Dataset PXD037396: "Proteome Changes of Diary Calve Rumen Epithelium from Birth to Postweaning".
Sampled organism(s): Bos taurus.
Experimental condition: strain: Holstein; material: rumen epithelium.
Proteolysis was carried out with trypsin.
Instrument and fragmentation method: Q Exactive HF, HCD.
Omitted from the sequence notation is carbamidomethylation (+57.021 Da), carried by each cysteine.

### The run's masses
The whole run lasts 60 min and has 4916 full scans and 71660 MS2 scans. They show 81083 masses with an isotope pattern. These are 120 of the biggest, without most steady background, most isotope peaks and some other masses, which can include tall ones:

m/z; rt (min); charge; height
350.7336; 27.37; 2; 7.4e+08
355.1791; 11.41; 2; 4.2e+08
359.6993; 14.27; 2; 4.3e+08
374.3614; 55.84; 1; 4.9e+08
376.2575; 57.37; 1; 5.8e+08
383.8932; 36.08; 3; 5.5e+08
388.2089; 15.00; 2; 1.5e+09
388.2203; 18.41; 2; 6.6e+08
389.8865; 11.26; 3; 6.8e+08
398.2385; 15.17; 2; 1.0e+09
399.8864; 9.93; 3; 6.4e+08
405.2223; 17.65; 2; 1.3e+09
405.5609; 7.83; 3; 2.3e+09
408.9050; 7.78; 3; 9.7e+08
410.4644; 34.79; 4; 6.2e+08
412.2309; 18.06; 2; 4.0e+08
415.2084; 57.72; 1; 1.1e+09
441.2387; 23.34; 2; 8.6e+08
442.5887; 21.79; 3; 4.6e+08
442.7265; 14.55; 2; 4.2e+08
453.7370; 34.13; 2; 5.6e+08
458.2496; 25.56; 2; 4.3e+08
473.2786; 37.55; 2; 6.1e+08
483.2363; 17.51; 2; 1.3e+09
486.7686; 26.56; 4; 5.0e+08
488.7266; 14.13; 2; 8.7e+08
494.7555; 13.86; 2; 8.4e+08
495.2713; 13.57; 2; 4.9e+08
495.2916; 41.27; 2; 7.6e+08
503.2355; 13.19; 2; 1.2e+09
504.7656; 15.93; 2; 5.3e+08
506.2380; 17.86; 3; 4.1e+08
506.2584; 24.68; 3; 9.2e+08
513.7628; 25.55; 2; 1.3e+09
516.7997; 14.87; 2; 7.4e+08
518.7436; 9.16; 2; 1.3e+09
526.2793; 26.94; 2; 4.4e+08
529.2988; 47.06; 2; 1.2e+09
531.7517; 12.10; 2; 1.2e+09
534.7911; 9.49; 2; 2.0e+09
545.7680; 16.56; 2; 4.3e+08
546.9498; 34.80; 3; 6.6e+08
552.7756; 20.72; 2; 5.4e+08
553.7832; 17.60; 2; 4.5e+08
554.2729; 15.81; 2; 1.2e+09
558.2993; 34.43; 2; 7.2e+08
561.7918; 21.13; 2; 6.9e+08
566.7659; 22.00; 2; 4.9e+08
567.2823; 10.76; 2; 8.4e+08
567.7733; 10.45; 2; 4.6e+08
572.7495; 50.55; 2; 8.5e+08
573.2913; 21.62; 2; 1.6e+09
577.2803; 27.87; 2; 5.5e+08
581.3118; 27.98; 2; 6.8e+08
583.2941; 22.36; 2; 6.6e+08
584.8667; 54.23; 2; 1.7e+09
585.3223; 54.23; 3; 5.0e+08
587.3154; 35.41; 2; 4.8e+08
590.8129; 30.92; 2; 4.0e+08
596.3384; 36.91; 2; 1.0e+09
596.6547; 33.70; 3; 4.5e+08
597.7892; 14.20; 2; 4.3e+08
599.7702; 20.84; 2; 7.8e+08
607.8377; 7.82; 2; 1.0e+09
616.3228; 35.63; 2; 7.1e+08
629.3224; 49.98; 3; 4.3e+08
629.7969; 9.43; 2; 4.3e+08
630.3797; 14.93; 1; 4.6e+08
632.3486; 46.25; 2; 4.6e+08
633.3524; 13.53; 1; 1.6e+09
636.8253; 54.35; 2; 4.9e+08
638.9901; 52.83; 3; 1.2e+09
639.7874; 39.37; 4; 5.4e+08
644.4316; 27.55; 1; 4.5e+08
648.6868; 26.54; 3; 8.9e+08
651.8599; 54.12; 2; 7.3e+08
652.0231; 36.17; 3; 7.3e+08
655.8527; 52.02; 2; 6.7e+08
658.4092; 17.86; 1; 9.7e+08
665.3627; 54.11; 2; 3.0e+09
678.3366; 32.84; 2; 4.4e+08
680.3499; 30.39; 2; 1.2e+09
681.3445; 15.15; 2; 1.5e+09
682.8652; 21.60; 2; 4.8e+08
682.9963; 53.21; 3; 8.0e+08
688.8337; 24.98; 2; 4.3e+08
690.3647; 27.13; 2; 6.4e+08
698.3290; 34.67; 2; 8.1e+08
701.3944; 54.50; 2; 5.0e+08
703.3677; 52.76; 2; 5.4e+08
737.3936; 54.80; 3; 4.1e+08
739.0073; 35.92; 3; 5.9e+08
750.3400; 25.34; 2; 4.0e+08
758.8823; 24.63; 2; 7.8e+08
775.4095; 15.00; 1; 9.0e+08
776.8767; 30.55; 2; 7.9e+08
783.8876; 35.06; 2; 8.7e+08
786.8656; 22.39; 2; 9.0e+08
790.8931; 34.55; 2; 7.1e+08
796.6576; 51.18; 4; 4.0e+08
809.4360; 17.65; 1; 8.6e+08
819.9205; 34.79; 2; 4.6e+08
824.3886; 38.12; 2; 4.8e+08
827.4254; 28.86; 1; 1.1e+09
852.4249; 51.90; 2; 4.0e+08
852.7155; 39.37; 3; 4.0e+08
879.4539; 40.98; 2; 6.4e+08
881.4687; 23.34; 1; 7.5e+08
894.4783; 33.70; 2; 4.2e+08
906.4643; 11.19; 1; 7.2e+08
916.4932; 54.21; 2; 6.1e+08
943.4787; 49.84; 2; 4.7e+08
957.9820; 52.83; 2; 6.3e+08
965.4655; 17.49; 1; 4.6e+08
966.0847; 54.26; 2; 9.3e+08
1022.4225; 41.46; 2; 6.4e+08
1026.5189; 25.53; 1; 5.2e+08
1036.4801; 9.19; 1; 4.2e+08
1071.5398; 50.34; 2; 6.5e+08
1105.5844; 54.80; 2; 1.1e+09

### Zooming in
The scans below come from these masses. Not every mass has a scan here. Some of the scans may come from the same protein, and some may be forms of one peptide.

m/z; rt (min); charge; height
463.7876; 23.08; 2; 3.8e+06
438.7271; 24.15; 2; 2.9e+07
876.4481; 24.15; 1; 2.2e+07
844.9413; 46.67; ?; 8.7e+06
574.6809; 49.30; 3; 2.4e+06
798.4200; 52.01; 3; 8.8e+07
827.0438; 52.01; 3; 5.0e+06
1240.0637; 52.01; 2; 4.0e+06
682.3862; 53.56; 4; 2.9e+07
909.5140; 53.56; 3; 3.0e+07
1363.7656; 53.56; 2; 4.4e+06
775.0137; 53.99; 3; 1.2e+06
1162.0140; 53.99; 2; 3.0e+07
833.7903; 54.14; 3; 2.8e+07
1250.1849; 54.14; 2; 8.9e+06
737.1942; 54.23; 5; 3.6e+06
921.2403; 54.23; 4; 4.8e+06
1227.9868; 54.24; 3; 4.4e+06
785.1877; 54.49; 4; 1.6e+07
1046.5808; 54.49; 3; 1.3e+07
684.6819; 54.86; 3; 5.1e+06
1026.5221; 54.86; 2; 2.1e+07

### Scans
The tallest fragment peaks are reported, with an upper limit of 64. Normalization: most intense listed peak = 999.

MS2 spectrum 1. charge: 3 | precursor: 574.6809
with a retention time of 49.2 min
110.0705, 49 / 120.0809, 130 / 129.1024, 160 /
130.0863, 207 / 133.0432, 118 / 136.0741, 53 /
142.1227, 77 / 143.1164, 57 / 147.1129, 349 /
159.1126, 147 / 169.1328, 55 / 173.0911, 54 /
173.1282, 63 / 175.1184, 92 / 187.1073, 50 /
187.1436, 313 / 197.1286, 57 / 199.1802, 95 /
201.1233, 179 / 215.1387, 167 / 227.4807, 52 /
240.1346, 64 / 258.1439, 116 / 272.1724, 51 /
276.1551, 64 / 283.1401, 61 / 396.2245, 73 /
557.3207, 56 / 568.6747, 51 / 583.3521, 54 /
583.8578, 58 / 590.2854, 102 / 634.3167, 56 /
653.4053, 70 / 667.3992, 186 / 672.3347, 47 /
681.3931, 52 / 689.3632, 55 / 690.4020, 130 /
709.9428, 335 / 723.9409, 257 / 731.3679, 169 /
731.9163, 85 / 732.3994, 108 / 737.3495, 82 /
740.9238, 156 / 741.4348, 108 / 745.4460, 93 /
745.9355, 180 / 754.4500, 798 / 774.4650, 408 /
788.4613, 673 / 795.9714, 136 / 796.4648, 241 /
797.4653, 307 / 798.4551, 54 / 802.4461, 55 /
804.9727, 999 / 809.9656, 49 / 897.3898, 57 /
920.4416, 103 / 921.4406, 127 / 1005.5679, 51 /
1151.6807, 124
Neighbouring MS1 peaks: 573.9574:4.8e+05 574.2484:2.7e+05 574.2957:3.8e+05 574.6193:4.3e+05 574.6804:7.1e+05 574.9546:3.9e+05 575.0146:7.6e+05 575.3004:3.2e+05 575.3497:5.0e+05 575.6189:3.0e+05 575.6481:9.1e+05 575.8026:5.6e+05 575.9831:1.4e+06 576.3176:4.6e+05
Sequences that fit:
1. LTSLRPELVRPALEK (99%)
Fragment assignments:
- y1, 147.1129
- y2, 276.1551
- y10, 1151.6807
- y13²⁺, 754.4500
- y14²⁺, 804.9727
- b2, 215.1387
- b10²⁺, 583.3521
- b12²⁺, 667.3992
- b13²⁺, 723.9409
- b14²⁺, 788.4613
- y1-H2O, 129.1024
- y1-NH3, 130.0863
- y2-H2O, 258.1439
- y13-H2O²⁺, 745.4460
- y13-NH3²⁺, 745.9355
- y14-H2O²⁺, 795.9714
- y14-NH3²⁺, 796.4648
- b2-H2O, 197.1286
- a2, 187.1436
- precursor-H2O³⁺, 568.6747
- int(SL-CO), 173.1282
- int(SL), 201.1233
- b10²⁺+i, 583.8578

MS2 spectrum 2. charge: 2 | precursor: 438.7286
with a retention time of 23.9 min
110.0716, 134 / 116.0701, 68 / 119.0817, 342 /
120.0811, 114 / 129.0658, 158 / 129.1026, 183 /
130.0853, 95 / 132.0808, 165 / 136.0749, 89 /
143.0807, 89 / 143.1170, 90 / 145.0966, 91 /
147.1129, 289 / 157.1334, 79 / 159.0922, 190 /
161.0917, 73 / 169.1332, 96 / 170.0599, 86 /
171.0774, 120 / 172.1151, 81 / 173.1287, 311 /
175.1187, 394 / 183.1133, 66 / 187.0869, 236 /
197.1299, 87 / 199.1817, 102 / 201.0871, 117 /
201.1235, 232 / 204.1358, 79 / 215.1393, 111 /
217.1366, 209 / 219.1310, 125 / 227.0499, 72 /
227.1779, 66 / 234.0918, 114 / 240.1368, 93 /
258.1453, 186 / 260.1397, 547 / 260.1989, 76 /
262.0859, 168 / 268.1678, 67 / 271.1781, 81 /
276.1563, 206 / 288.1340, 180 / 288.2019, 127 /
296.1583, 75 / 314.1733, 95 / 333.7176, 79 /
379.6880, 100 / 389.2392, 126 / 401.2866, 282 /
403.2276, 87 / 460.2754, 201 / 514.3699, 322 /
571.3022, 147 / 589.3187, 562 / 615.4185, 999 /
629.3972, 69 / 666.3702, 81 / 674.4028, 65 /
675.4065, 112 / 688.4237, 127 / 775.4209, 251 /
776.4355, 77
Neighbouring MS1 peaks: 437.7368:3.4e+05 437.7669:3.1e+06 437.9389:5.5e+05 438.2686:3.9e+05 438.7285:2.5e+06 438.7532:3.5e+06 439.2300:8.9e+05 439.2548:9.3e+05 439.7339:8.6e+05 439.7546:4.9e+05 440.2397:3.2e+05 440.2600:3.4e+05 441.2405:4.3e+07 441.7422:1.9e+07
Sequences that fit:
1. TWEALEK (98%)
Fragment assignments:
- y1, 147.1129
- y2, 276.1563
- y3, 389.2392
- y4, 460.2754
- y5, 589.3187
- b2, 288.1340
- y1-H2O, 129.1026
- y1-NH3, 130.0853
- y2-H2O, 258.1453
- y5-H2O, 571.3022
- y6-NH3²⁺, 379.6880
- a2, 260.1397
- int(EAL-H2O), 296.1583
- int(EAL), 314.1733
- imm(W), 159.0922

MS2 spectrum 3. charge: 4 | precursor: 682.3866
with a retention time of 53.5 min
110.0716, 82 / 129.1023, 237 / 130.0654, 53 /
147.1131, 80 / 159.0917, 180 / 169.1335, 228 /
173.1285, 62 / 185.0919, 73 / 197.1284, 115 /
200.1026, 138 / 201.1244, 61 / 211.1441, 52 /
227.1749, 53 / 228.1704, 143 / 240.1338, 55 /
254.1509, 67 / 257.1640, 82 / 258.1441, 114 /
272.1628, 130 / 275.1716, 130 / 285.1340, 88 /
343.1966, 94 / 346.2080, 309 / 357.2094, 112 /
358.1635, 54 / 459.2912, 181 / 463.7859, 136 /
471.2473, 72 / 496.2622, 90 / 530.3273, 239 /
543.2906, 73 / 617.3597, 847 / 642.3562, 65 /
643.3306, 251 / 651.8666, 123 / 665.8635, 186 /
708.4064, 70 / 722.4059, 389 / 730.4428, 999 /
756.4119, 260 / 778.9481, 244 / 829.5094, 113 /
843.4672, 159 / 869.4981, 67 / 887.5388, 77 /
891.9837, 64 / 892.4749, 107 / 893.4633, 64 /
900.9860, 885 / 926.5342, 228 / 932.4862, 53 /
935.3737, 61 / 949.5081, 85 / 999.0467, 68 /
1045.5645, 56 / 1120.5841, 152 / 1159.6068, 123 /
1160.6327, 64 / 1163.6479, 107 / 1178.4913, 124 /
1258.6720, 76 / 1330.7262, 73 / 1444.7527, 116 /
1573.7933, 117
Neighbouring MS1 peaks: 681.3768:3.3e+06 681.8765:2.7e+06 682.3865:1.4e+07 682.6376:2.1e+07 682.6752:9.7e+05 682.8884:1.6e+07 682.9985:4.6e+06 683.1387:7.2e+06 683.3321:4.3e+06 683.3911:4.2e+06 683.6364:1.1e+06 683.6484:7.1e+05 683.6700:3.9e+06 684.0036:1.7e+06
Sequences that fit:
1. VKEWVNLNHPILLEDPVLSAIAQK (99%)
Fragment assignments:
- y1, 147.1131
- y2, 275.1716
- y3, 346.2080
- y4, 459.2912
- y5, 530.3273
- y6, 617.3597
- y7, 730.4428
- y8, 829.5094
- y9²⁺, 463.7859
- b2, 228.1704
- b3, 357.2094
- b4, 543.2906
- b5, 642.3562
- b6, 756.4119
- b9, 1120.5841
- b11, 1330.7262
- b11²⁺, 665.8635
- b12²⁺, 722.4059
- b13²⁺, 778.9481
- b14²⁺, 843.4672
- b15²⁺, 900.9860
- b16²⁺, 949.5081
- b17²⁺, 999.0467
- y1-H2O, 129.1023
- y2-NH3, 258.1441
- b2-NH3, 211.1441
- b15-H2O²⁺, 891.9837
- b15-NH3²⁺, 892.4749
- int(PV-CO), 169.1335
- int(LS-CO), 173.1285
- int(PV), 197.1284
- int(AQ), 200.1026
- int(LS), 201.1244
- int(IL), 227.1749
- int(SAIA), 343.1966
- imm(H), 110.0716
- imm(W), 159.0917
Probable co-eluting peptide: FHDYLGDSWGILFSHPR [z=3] - b2 285.1340, y4 496.2622, y5 643.3306, y7 869.4981, b10 1178.4913

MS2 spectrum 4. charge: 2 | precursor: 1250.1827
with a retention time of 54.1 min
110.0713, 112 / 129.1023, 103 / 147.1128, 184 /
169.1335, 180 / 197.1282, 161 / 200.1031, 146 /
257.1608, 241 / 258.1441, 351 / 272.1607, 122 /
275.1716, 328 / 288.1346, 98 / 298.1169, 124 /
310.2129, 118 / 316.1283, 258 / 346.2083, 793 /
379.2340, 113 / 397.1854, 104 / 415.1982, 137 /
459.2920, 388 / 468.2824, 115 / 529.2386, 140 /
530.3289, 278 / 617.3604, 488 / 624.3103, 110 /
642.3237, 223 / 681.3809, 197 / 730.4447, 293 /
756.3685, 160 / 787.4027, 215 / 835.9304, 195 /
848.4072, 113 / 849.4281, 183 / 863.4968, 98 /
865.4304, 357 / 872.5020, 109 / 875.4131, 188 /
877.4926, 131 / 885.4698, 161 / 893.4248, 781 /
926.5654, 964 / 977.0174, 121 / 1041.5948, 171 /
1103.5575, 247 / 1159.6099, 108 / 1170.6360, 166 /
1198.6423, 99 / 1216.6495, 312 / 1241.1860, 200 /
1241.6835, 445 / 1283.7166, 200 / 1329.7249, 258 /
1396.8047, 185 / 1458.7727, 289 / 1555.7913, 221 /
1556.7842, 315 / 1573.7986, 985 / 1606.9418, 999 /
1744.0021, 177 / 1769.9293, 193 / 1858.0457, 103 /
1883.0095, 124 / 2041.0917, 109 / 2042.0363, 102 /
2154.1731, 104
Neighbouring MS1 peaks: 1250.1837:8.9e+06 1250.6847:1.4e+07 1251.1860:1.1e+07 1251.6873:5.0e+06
Compared with scan 3, the neutral mass is about 227.17 Da lighter. Recurring here: scan 3's y1, y2, y3, y4, y5, y6 and y7. Moved by the same mass: that scan's b4 to 316.1283 (b2 here), b5 to 415.1982 (b3 here), b6 to 529.2386 (b4 here), b9 to 893.4248 (b7 here), b11 to 1103.5575 (b9 here).
Sequences that fit:
1. EWVNLNHPILLEDPVLSAIAQK (99%)
Fragment assignments:
- y1, 147.1128
- y2, 275.1716
- y3, 346.2083
- y4, 459.2920
- y5, 530.3289
- y6, 617.3604
- y7, 730.4447
- y9, 926.5654
- y10, 1041.5948
- y11, 1170.6360
- y12, 1283.7166
- y13, 1396.8047
- y15, 1606.9418
- y16, 1744.0021
- y16²⁺, 872.5020
- y17, 1858.0457
- b2, 316.1283
- b3, 415.1982
- b4, 529.2386
- b5, 642.3237
- b6, 756.3685
- b7, 893.4248
- b9, 1103.5575
- b10, 1216.6495
- b11, 1329.7249
- b12, 1458.7727
- b13, 1573.7986
- b13²⁺, 787.4027
- b14²⁺, 835.9304
- b15, 1769.9293
- b15²⁺, 885.4698
- b16, 1883.0095
- b18, 2041.0917
- b19, 2154.1731
- y1-H2O, 129.1023
- y2-H2O, 257.1608
- y2-NH3, 258.1441
- y16-H2O²⁺, 863.4968
- b2-H2O, 298.1169
- b3-H2O, 397.1854
- b5-H2O, 624.3103
- b7-H2O, 875.4131
- b10-H2O, 1198.6423
- b13-H2O, 1555.7913
- b13-NH3, 1556.7842
- b17-NH3²⁺, 977.0174
- a2, 288.1346
- a7, 865.4304
- precursor-H2O²⁺, 1241.1860
- int(PV-CO), 169.1335
- int(PV), 197.1282
- int(AQ), 200.1031
- int(LSA), 272.1607
- int(PVL), 310.2129
- int(PVLSA), 468.2824
- int(PILLED), 681.3809
- imm(H), 110.0713
- precursor-H2O²⁺+i, 1241.6835

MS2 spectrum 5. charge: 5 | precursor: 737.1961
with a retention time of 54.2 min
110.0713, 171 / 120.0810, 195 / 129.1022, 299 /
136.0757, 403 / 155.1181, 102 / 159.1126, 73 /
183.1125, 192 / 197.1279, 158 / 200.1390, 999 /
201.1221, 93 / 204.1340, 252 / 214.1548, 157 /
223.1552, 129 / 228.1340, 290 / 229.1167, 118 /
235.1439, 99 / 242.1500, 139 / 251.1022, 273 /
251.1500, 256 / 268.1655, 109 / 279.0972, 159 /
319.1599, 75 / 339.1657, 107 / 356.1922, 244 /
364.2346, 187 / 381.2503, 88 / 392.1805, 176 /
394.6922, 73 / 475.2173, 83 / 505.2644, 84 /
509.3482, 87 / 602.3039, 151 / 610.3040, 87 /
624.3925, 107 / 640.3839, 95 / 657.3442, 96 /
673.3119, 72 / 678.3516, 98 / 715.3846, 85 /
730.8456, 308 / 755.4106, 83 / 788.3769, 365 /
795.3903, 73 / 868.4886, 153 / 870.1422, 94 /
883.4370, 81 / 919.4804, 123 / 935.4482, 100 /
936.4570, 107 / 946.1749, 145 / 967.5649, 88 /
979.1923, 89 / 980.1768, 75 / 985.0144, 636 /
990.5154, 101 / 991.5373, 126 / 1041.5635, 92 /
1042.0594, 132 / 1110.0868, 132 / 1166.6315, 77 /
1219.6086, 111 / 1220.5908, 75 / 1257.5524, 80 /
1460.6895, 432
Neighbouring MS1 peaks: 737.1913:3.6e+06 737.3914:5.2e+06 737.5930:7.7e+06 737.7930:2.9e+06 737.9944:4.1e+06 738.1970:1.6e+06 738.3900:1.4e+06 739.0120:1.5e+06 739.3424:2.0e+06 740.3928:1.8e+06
Sequences that fit:
1. NLQLDYVDLYIIHIPVALKPGEELFPKDEN(deam)GK (90%)
Fragment assignments:
- y2, 204.1340
- y3, 319.1599
- y7, 788.3769
- y7²⁺, 394.6922
- y8, 935.4482
- y13, 1460.6895
- y13²⁺, 730.8456
- y18²⁺, 985.0144
- y19²⁺, 1041.5635
- y20²⁺, 1110.0868
- y21²⁺, 1166.6315
- y23³⁺, 870.1422
- y25³⁺, 946.1749
- y26³⁺, 979.1923
- b2, 228.1340
- b3, 356.1922
- y1-H2O, 129.1022
- y6-H2O, 673.3119
- b3-NH3, 339.1657
- b10-H2O, 1219.6086
- b10-NH3, 1220.5908
- a2, 200.1390
- int(PV), 197.1279
- int(LD-CO), 201.1221
- int(LQ-CO), 214.1548
- int(IH-CO), 223.1552
- int(LD), 229.1167
- int(LQ), 242.1500
- int(DY-CO), 251.1022
- int(IH), 251.1500
- int(PVA), 268.1655
- int(DY), 279.0972
- int(IIH), 364.2346
- int(IPVA), 381.2503
- int(LDY), 392.1805
- int(DLYI), 505.2644
- imm(H), 110.0713
- imm(F), 120.0810
- imm(Y), 136.0757
- y8+i, 936.4570
- y19²⁺+i, 1042.0594

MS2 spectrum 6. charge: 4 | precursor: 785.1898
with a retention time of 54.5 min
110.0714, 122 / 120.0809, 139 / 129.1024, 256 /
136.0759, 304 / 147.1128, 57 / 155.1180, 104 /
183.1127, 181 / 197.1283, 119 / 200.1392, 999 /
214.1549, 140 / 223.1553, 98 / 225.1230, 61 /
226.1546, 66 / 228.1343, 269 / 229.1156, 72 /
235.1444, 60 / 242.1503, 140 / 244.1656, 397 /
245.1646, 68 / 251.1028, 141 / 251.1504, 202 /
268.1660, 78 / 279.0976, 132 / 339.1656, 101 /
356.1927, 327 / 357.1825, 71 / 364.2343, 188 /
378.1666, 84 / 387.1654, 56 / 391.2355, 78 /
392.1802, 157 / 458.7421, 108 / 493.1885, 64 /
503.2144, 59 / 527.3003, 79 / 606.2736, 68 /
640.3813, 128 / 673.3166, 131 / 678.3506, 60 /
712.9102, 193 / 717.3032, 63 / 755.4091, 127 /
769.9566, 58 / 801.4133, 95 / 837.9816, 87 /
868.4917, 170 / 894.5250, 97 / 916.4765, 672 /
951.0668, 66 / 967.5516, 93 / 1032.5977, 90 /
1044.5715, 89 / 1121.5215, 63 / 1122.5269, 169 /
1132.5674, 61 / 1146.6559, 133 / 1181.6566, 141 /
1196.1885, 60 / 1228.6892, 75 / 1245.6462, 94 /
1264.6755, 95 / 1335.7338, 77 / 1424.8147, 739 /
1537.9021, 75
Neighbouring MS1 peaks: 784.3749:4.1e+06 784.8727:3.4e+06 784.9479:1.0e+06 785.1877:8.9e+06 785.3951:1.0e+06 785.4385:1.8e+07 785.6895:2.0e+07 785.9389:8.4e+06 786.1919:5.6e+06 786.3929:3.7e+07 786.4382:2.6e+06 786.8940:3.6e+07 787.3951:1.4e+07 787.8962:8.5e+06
Against scan 5, the neutral mass is about 544.21 Da lighter. The peaks in common include scan 5's b2 and b3. Moved by the same mass, divided by the ion's charge: scan 5's y7 to 244.1656 (y2 here), y8 to 391.2355 (y3 here), y13 to 916.4765 (y8 here), y13²⁺ to 458.7421 (y8²⁺ here), y18²⁺ to 712.9102 (y13²⁺ here).
Sequences that fit:
1. NLQLDYVDLYIIHIPVALKPGEELFPK (99%)
Fragment assignments:
- y1, 147.1128
- y2, 244.1656
- y3, 391.2355
- y8, 916.4765
- y8²⁺, 458.7421
- y9, 1044.5715
- y11, 1228.6892
- y13, 1424.8147
- y13²⁺, 712.9102
- y14, 1537.9021
- y15²⁺, 837.9816
- y16²⁺, 894.5250
- y17²⁺, 951.0668
- y18²⁺, 1032.5977
- y20²⁺, 1146.6559
- y21²⁺, 1196.1885
- b2, 228.1343
- b3, 356.1927
- y1-H2O, 129.1024
- y2-H2O, 226.1546
- y7-H2O, 801.4133
- b3-NH3, 339.1656
- a2, 200.1392
- int(PV), 197.1283
- int(LQ-CO), 214.1549
- int(IH-CO), 223.1553
- int(LQ), 242.1503
- int(DY-CO), 251.1028
- int(IH), 251.1504
- int(PVA), 268.1660
- int(DY), 279.0976
- int(IIH), 364.2343
- int(DYV), 378.1666
- int(LDY), 392.1802
- int(YIIH), 527.3003
- int(PGEELF), 673.3166
- imm(H), 110.0714
- imm(F), 120.0809
- imm(Y), 136.0759

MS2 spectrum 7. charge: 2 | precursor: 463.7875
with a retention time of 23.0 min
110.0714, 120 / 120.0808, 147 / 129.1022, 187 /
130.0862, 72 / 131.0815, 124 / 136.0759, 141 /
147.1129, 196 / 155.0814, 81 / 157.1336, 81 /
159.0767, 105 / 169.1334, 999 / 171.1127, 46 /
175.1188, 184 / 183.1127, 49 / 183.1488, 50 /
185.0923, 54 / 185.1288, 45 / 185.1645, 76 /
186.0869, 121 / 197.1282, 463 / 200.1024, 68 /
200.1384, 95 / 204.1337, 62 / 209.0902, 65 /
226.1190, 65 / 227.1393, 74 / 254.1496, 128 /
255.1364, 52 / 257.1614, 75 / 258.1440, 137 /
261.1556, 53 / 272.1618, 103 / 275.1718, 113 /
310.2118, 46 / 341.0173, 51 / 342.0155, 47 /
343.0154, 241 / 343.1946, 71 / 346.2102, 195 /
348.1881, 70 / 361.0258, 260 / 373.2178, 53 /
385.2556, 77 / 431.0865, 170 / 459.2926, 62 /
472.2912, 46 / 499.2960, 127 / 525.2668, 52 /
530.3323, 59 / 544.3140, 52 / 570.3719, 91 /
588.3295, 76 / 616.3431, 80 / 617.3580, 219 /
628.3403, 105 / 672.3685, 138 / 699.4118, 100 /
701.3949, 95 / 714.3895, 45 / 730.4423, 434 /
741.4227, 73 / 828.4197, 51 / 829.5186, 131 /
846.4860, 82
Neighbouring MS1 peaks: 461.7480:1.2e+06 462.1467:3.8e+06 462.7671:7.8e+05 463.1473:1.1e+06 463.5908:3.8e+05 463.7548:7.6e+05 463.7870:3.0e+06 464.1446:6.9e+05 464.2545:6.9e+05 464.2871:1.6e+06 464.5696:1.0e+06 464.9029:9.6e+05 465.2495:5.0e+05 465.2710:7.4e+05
Against scan 4, the neutral mass is about 1572.79 Da lighter. Recurring here: that scan's y1, y2, y3, y4, y5, y6 and y7. Shifted by that mass: scan 4's b16 to 310.2118 (b3 here).
Sequences that fit:
1. PVLSAIAQK (99%)
Fragment assignments:
- y1, 147.1129
- y2, 275.1718
- y3, 346.2102
- y4, 459.2926
- y5, 530.3323
- y6, 617.3580
- y7, 730.4423
- y8, 829.5186
- b2, 197.1282
- b3, 310.2118
- y1-H2O, 129.1022
- y1-NH3, 130.0862
- y2-H2O, 257.1614
- y2-NH3, 258.1440
- a2, 169.1334
- int(LSA-H2O), 254.1496
- int(LSA), 272.1618

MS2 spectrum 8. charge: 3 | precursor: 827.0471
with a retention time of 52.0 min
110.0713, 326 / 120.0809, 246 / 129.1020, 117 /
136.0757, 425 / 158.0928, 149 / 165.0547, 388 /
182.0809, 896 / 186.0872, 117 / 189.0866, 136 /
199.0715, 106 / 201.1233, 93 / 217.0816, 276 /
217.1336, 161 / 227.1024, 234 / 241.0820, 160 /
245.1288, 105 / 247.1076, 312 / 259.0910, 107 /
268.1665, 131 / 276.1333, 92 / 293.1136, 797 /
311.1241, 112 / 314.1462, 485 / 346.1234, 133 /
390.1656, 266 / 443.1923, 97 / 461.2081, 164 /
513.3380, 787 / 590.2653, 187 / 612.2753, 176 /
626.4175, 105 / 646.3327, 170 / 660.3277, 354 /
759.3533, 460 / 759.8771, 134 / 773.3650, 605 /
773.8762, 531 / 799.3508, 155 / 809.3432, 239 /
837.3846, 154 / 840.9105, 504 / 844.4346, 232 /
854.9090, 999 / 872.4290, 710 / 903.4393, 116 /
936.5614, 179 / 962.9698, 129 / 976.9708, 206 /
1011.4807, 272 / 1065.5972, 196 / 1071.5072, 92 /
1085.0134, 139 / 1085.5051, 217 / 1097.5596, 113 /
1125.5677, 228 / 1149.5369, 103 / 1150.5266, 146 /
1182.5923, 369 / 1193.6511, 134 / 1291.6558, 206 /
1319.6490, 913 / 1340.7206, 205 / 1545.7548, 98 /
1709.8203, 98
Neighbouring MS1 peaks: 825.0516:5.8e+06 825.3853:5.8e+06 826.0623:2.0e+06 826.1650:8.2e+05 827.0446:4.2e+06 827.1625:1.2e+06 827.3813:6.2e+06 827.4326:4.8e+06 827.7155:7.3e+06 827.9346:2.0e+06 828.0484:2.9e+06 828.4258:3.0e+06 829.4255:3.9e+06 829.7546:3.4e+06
Sequences that fit:
1. RYYEFLPGVGHPEYPFSEEY (99%)
Fragment assignments:
- y1, 182.0809
- y2, 311.1241
- b4, 612.2753
- b5, 759.3533
- b6, 872.4290
- b9, 1125.5677
- b10, 1182.5923
- b11, 1319.6490
- b11²⁺, 660.3277
- b13, 1545.7548
- b13²⁺, 773.3650
- b14²⁺, 854.9090
- b15²⁺, 903.4393
- b16²⁺, 976.9708
- b18²⁺, 1085.0134
- b19²⁺, 1149.5369
- y2-H2O, 293.1136
- b17-H2O²⁺, 1011.4807
- a6, 844.4346
- a11, 1291.6558
- int(SE-CO), 189.0866
- int(SE-H2O), 199.0715
- int(SE), 217.0816
- int(PF-CO), 217.1336
- int(PE), 227.1024
- int(EE-H2O), 241.0820
- int(PF), 245.1288
- int(EE), 259.0910
- int(LPG), 268.1665
- int(SEE), 346.1234
- int(PEY), 390.1656
- imm(H), 110.0713
- imm(F), 120.0809
- imm(Y), 136.0757
Probable co-eluting peptide: NAQFQEYFIPVAVK [z=2] - b2 186.0872, b3 314.1462, y5 513.3380, y9 1065.5972, y10 1193.6511, y11 1340.7206

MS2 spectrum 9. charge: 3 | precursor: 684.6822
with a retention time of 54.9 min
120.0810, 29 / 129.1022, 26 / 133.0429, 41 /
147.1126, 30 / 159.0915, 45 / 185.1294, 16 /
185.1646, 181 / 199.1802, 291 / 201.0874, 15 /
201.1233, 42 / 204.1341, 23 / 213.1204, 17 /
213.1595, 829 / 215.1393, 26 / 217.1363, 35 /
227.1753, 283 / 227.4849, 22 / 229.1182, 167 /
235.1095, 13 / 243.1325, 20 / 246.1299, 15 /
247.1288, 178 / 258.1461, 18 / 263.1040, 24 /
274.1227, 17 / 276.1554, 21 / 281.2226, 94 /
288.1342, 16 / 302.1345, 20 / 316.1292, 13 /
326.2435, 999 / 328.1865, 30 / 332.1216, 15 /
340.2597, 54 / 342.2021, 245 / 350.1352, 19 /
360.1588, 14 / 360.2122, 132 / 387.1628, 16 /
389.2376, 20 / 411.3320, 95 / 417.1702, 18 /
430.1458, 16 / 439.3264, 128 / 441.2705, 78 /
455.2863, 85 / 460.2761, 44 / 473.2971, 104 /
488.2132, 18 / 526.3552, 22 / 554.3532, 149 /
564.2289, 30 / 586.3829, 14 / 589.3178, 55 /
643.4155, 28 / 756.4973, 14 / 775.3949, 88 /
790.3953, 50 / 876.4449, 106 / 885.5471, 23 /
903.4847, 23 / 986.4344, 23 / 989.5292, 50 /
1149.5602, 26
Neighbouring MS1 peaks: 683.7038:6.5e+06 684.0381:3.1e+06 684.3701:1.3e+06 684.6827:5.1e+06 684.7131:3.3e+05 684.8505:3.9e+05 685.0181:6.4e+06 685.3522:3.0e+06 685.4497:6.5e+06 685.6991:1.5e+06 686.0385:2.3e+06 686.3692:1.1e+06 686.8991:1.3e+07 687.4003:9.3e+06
Relative to scan 2, the neutral mass is about 1175.58 Da heavier. The peaks in common include that scan's y1, y2, y3, y4 and y5.
Sequences that fit:
1. LIFDSVDLCLTWEALEK (99%)
Fragment assignments:
- y1, 147.1126
- y2, 276.1554
- y3, 389.2376
- y4, 460.2761
- y5, 589.3178
- y6, 775.3949
- y7, 876.4449
- y8, 989.5292
- y9, 1149.5602
- b2, 227.1753
- b7, 790.3953
- b8, 903.4847
- y1-H2O, 129.1022
- y2-H2O, 258.1461
- a2, 199.1802
- int(DSV), 302.1345
- int(VDL), 328.1865
- int(FDS-H2O), 332.1216
- int(FDS), 350.1352
- int(WEA), 387.1628
- int(VDLC), 488.2132
- imm(F), 120.0810
- imm(C(cam)), 133.0429
- imm(W), 159.0915

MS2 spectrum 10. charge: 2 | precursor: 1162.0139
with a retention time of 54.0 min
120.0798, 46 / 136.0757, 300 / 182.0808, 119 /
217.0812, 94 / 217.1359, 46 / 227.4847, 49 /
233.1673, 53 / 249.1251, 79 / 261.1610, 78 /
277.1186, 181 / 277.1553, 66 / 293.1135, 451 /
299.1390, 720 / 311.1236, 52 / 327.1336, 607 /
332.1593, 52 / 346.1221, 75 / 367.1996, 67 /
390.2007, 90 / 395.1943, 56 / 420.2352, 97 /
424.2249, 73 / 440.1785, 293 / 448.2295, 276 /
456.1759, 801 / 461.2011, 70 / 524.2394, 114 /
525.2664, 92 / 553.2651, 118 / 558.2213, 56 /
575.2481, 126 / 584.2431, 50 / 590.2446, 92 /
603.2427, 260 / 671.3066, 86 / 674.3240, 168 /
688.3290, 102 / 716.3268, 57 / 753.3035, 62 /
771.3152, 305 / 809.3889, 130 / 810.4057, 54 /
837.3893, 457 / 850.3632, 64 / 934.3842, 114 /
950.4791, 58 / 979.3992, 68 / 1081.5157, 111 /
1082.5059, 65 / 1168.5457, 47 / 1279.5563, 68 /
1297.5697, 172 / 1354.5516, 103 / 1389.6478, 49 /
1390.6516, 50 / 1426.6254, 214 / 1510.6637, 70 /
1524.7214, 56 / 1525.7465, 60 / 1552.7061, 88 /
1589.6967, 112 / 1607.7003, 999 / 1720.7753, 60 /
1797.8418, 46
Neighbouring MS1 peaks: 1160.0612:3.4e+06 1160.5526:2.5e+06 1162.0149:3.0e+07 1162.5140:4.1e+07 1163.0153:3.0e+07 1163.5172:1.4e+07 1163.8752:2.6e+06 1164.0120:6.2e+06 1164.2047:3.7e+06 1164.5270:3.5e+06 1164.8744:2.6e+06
Against scan 8, the neutral mass is about 156.11 Da lighter. Shared peaks include that scan's y1 and y2. Shifted by that mass: scan 8's b4 to 456.1759 (b3 here), b5 to 603.2427 (b4 here), b6 to 716.3268 (b5 here), b13 to 1389.6478 (b12 here).
Sequences that fit:
1. YYEFLPGVGHPEYPFSEEY (99%)
Fragment assignments:
- y1, 182.0808
- y2, 311.1236
- y6, 771.3152
- y7, 934.3842
- y11, 1354.5516
- y14, 1607.7003
- y15, 1720.7753
- b2, 327.1336
- b3, 456.1759
- b4, 603.2427
- b5, 716.3268
- b12, 1389.6478
- b13, 1552.7061
- y2-H2O, 293.1135
- y6-H2O, 753.3035
- y14-H2O, 1589.6967
- a2, 299.1390
- a4, 575.2481
- a5, 688.3290
- a13, 1524.7214
- int(SE), 217.0812
- int(EF-CO), 249.1251
- int(FL), 261.1610
- int(EF), 277.1186
- int(PFS), 332.1593
- int(SEE), 346.1221
- int(EFL), 390.2007
- int(YEF), 440.1785
- int(PGVGH), 448.2295
- int(PFSE), 461.2011
- int(YEFL), 553.2651
- int(PFSEE), 590.2446
- imm(F), 120.0798
- imm(Y), 136.0757
- b12+i, 1390.6516

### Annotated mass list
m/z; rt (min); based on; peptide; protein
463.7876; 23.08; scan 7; PVLSAIAQK; NADP-dependent oxidoreductase domain-containing protein (A0ABI0NIP5)
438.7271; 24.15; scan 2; TWEALEK; NADP-dependent oxidoreductase domain-containing protein (A0ABI0NIP5)
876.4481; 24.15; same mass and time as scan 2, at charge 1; TWEALEK; NADP-dependent oxidoreductase domain-containing protein (A0ABI0NIP5)
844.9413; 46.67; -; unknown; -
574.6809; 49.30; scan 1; LTSLRPELVRPALEK; NADP-dependent oxidoreductase domain-containing protein (A0ABI0NIP5)
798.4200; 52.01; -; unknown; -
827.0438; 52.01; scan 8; RYYEFLPGVGHPEYPFSEEY; NADP-dependent oxidoreductase domain-containing protein (A0ABI0NIP5)
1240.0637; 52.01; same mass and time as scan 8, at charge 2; RYYEFLPGVGHPEYPFSEEY; NADP-dependent oxidoreductase domain-containing protein (A0ABI0NIP5)
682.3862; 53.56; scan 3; VKEWVNLNHPILLEDPVLSAIAQK; NADP-dependent oxidoreductase domain-containing protein (A0ABI0NIP5)
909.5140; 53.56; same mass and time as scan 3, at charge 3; VKEWVNLNHPILLEDPVLSAIAQK; NADP-dependent oxidoreductase domain-containing protein (A0ABI0NIP5)
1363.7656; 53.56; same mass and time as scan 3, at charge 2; VKEWVNLNHPILLEDPVLSAIAQK; NADP-dependent oxidoreductase domain-containing protein (A0ABI0NIP5)
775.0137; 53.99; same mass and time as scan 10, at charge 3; YYEFLPGVGHPEYPFSEEY; NADP-dependent oxidoreductase domain-containing protein (A0ABI0NIP5)
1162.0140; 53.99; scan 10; YYEFLPGVGHPEYPFSEEY; NADP-dependent oxidoreductase domain-containing protein (A0ABI0NIP5)
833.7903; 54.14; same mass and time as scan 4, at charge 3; EWVNLNHPILLEDPVLSAIAQK; NADP-dependent oxidoreductase domain-containing protein (A0ABI0NIP5)
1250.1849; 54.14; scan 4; EWVNLNHPILLEDPVLSAIAQK; NADP-dependent oxidoreductase domain-containing protein (A0ABI0NIP5)
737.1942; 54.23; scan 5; NLQLDYVDLYIIHIPVALKPGEELFPKDEN(deam)GK; NADP-dependent oxidoreductase domain-containing protein (A0ABI0NIP5)
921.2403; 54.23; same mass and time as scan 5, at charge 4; NLQLDYVDLYIIHIPVALKPGEELFPKDEN(deam)GK; NADP-dependent oxidoreductase domain-containing protein (A0ABI0NIP5)
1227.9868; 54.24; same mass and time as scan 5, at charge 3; NLQLDYVDLYIIHIPVALKPGEELFPKDEN(deam)GK; NADP-dependent oxidoreductase domain-containing protein (A0ABI0NIP5)
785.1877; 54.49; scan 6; NLQLDYVDLYIIHIPVALKPGEELFPK; NADP-dependent oxidoreductase domain-containing protein (A0ABI0NIP5)
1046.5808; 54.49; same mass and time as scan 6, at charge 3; NLQLDYVDLYIIHIPVALKPGEELFPK; NADP-dependent oxidoreductase domain-containing protein (A0ABI0NIP5)
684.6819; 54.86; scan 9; LIFDSVDLCLTWEALEK; NADP-dependent oxidoreductase domain-containing protein (A0ABI0NIP5)
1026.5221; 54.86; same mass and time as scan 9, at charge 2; LIFDSVDLCLTWEALEK; NADP-dependent oxidoreductase domain-containing protein (A0ABI0NIP5)

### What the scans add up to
- Scans 1, 2, 3, 4, 5, 6, 7, 8, 9 and 10: 10 peptides of NADP-dependent oxidoreductase domain-containing protein (LOC538060, A0ABI0NIP5). These scans cover residues 87-101, 105-153, 224-247 and 304-323 of its 323 residues.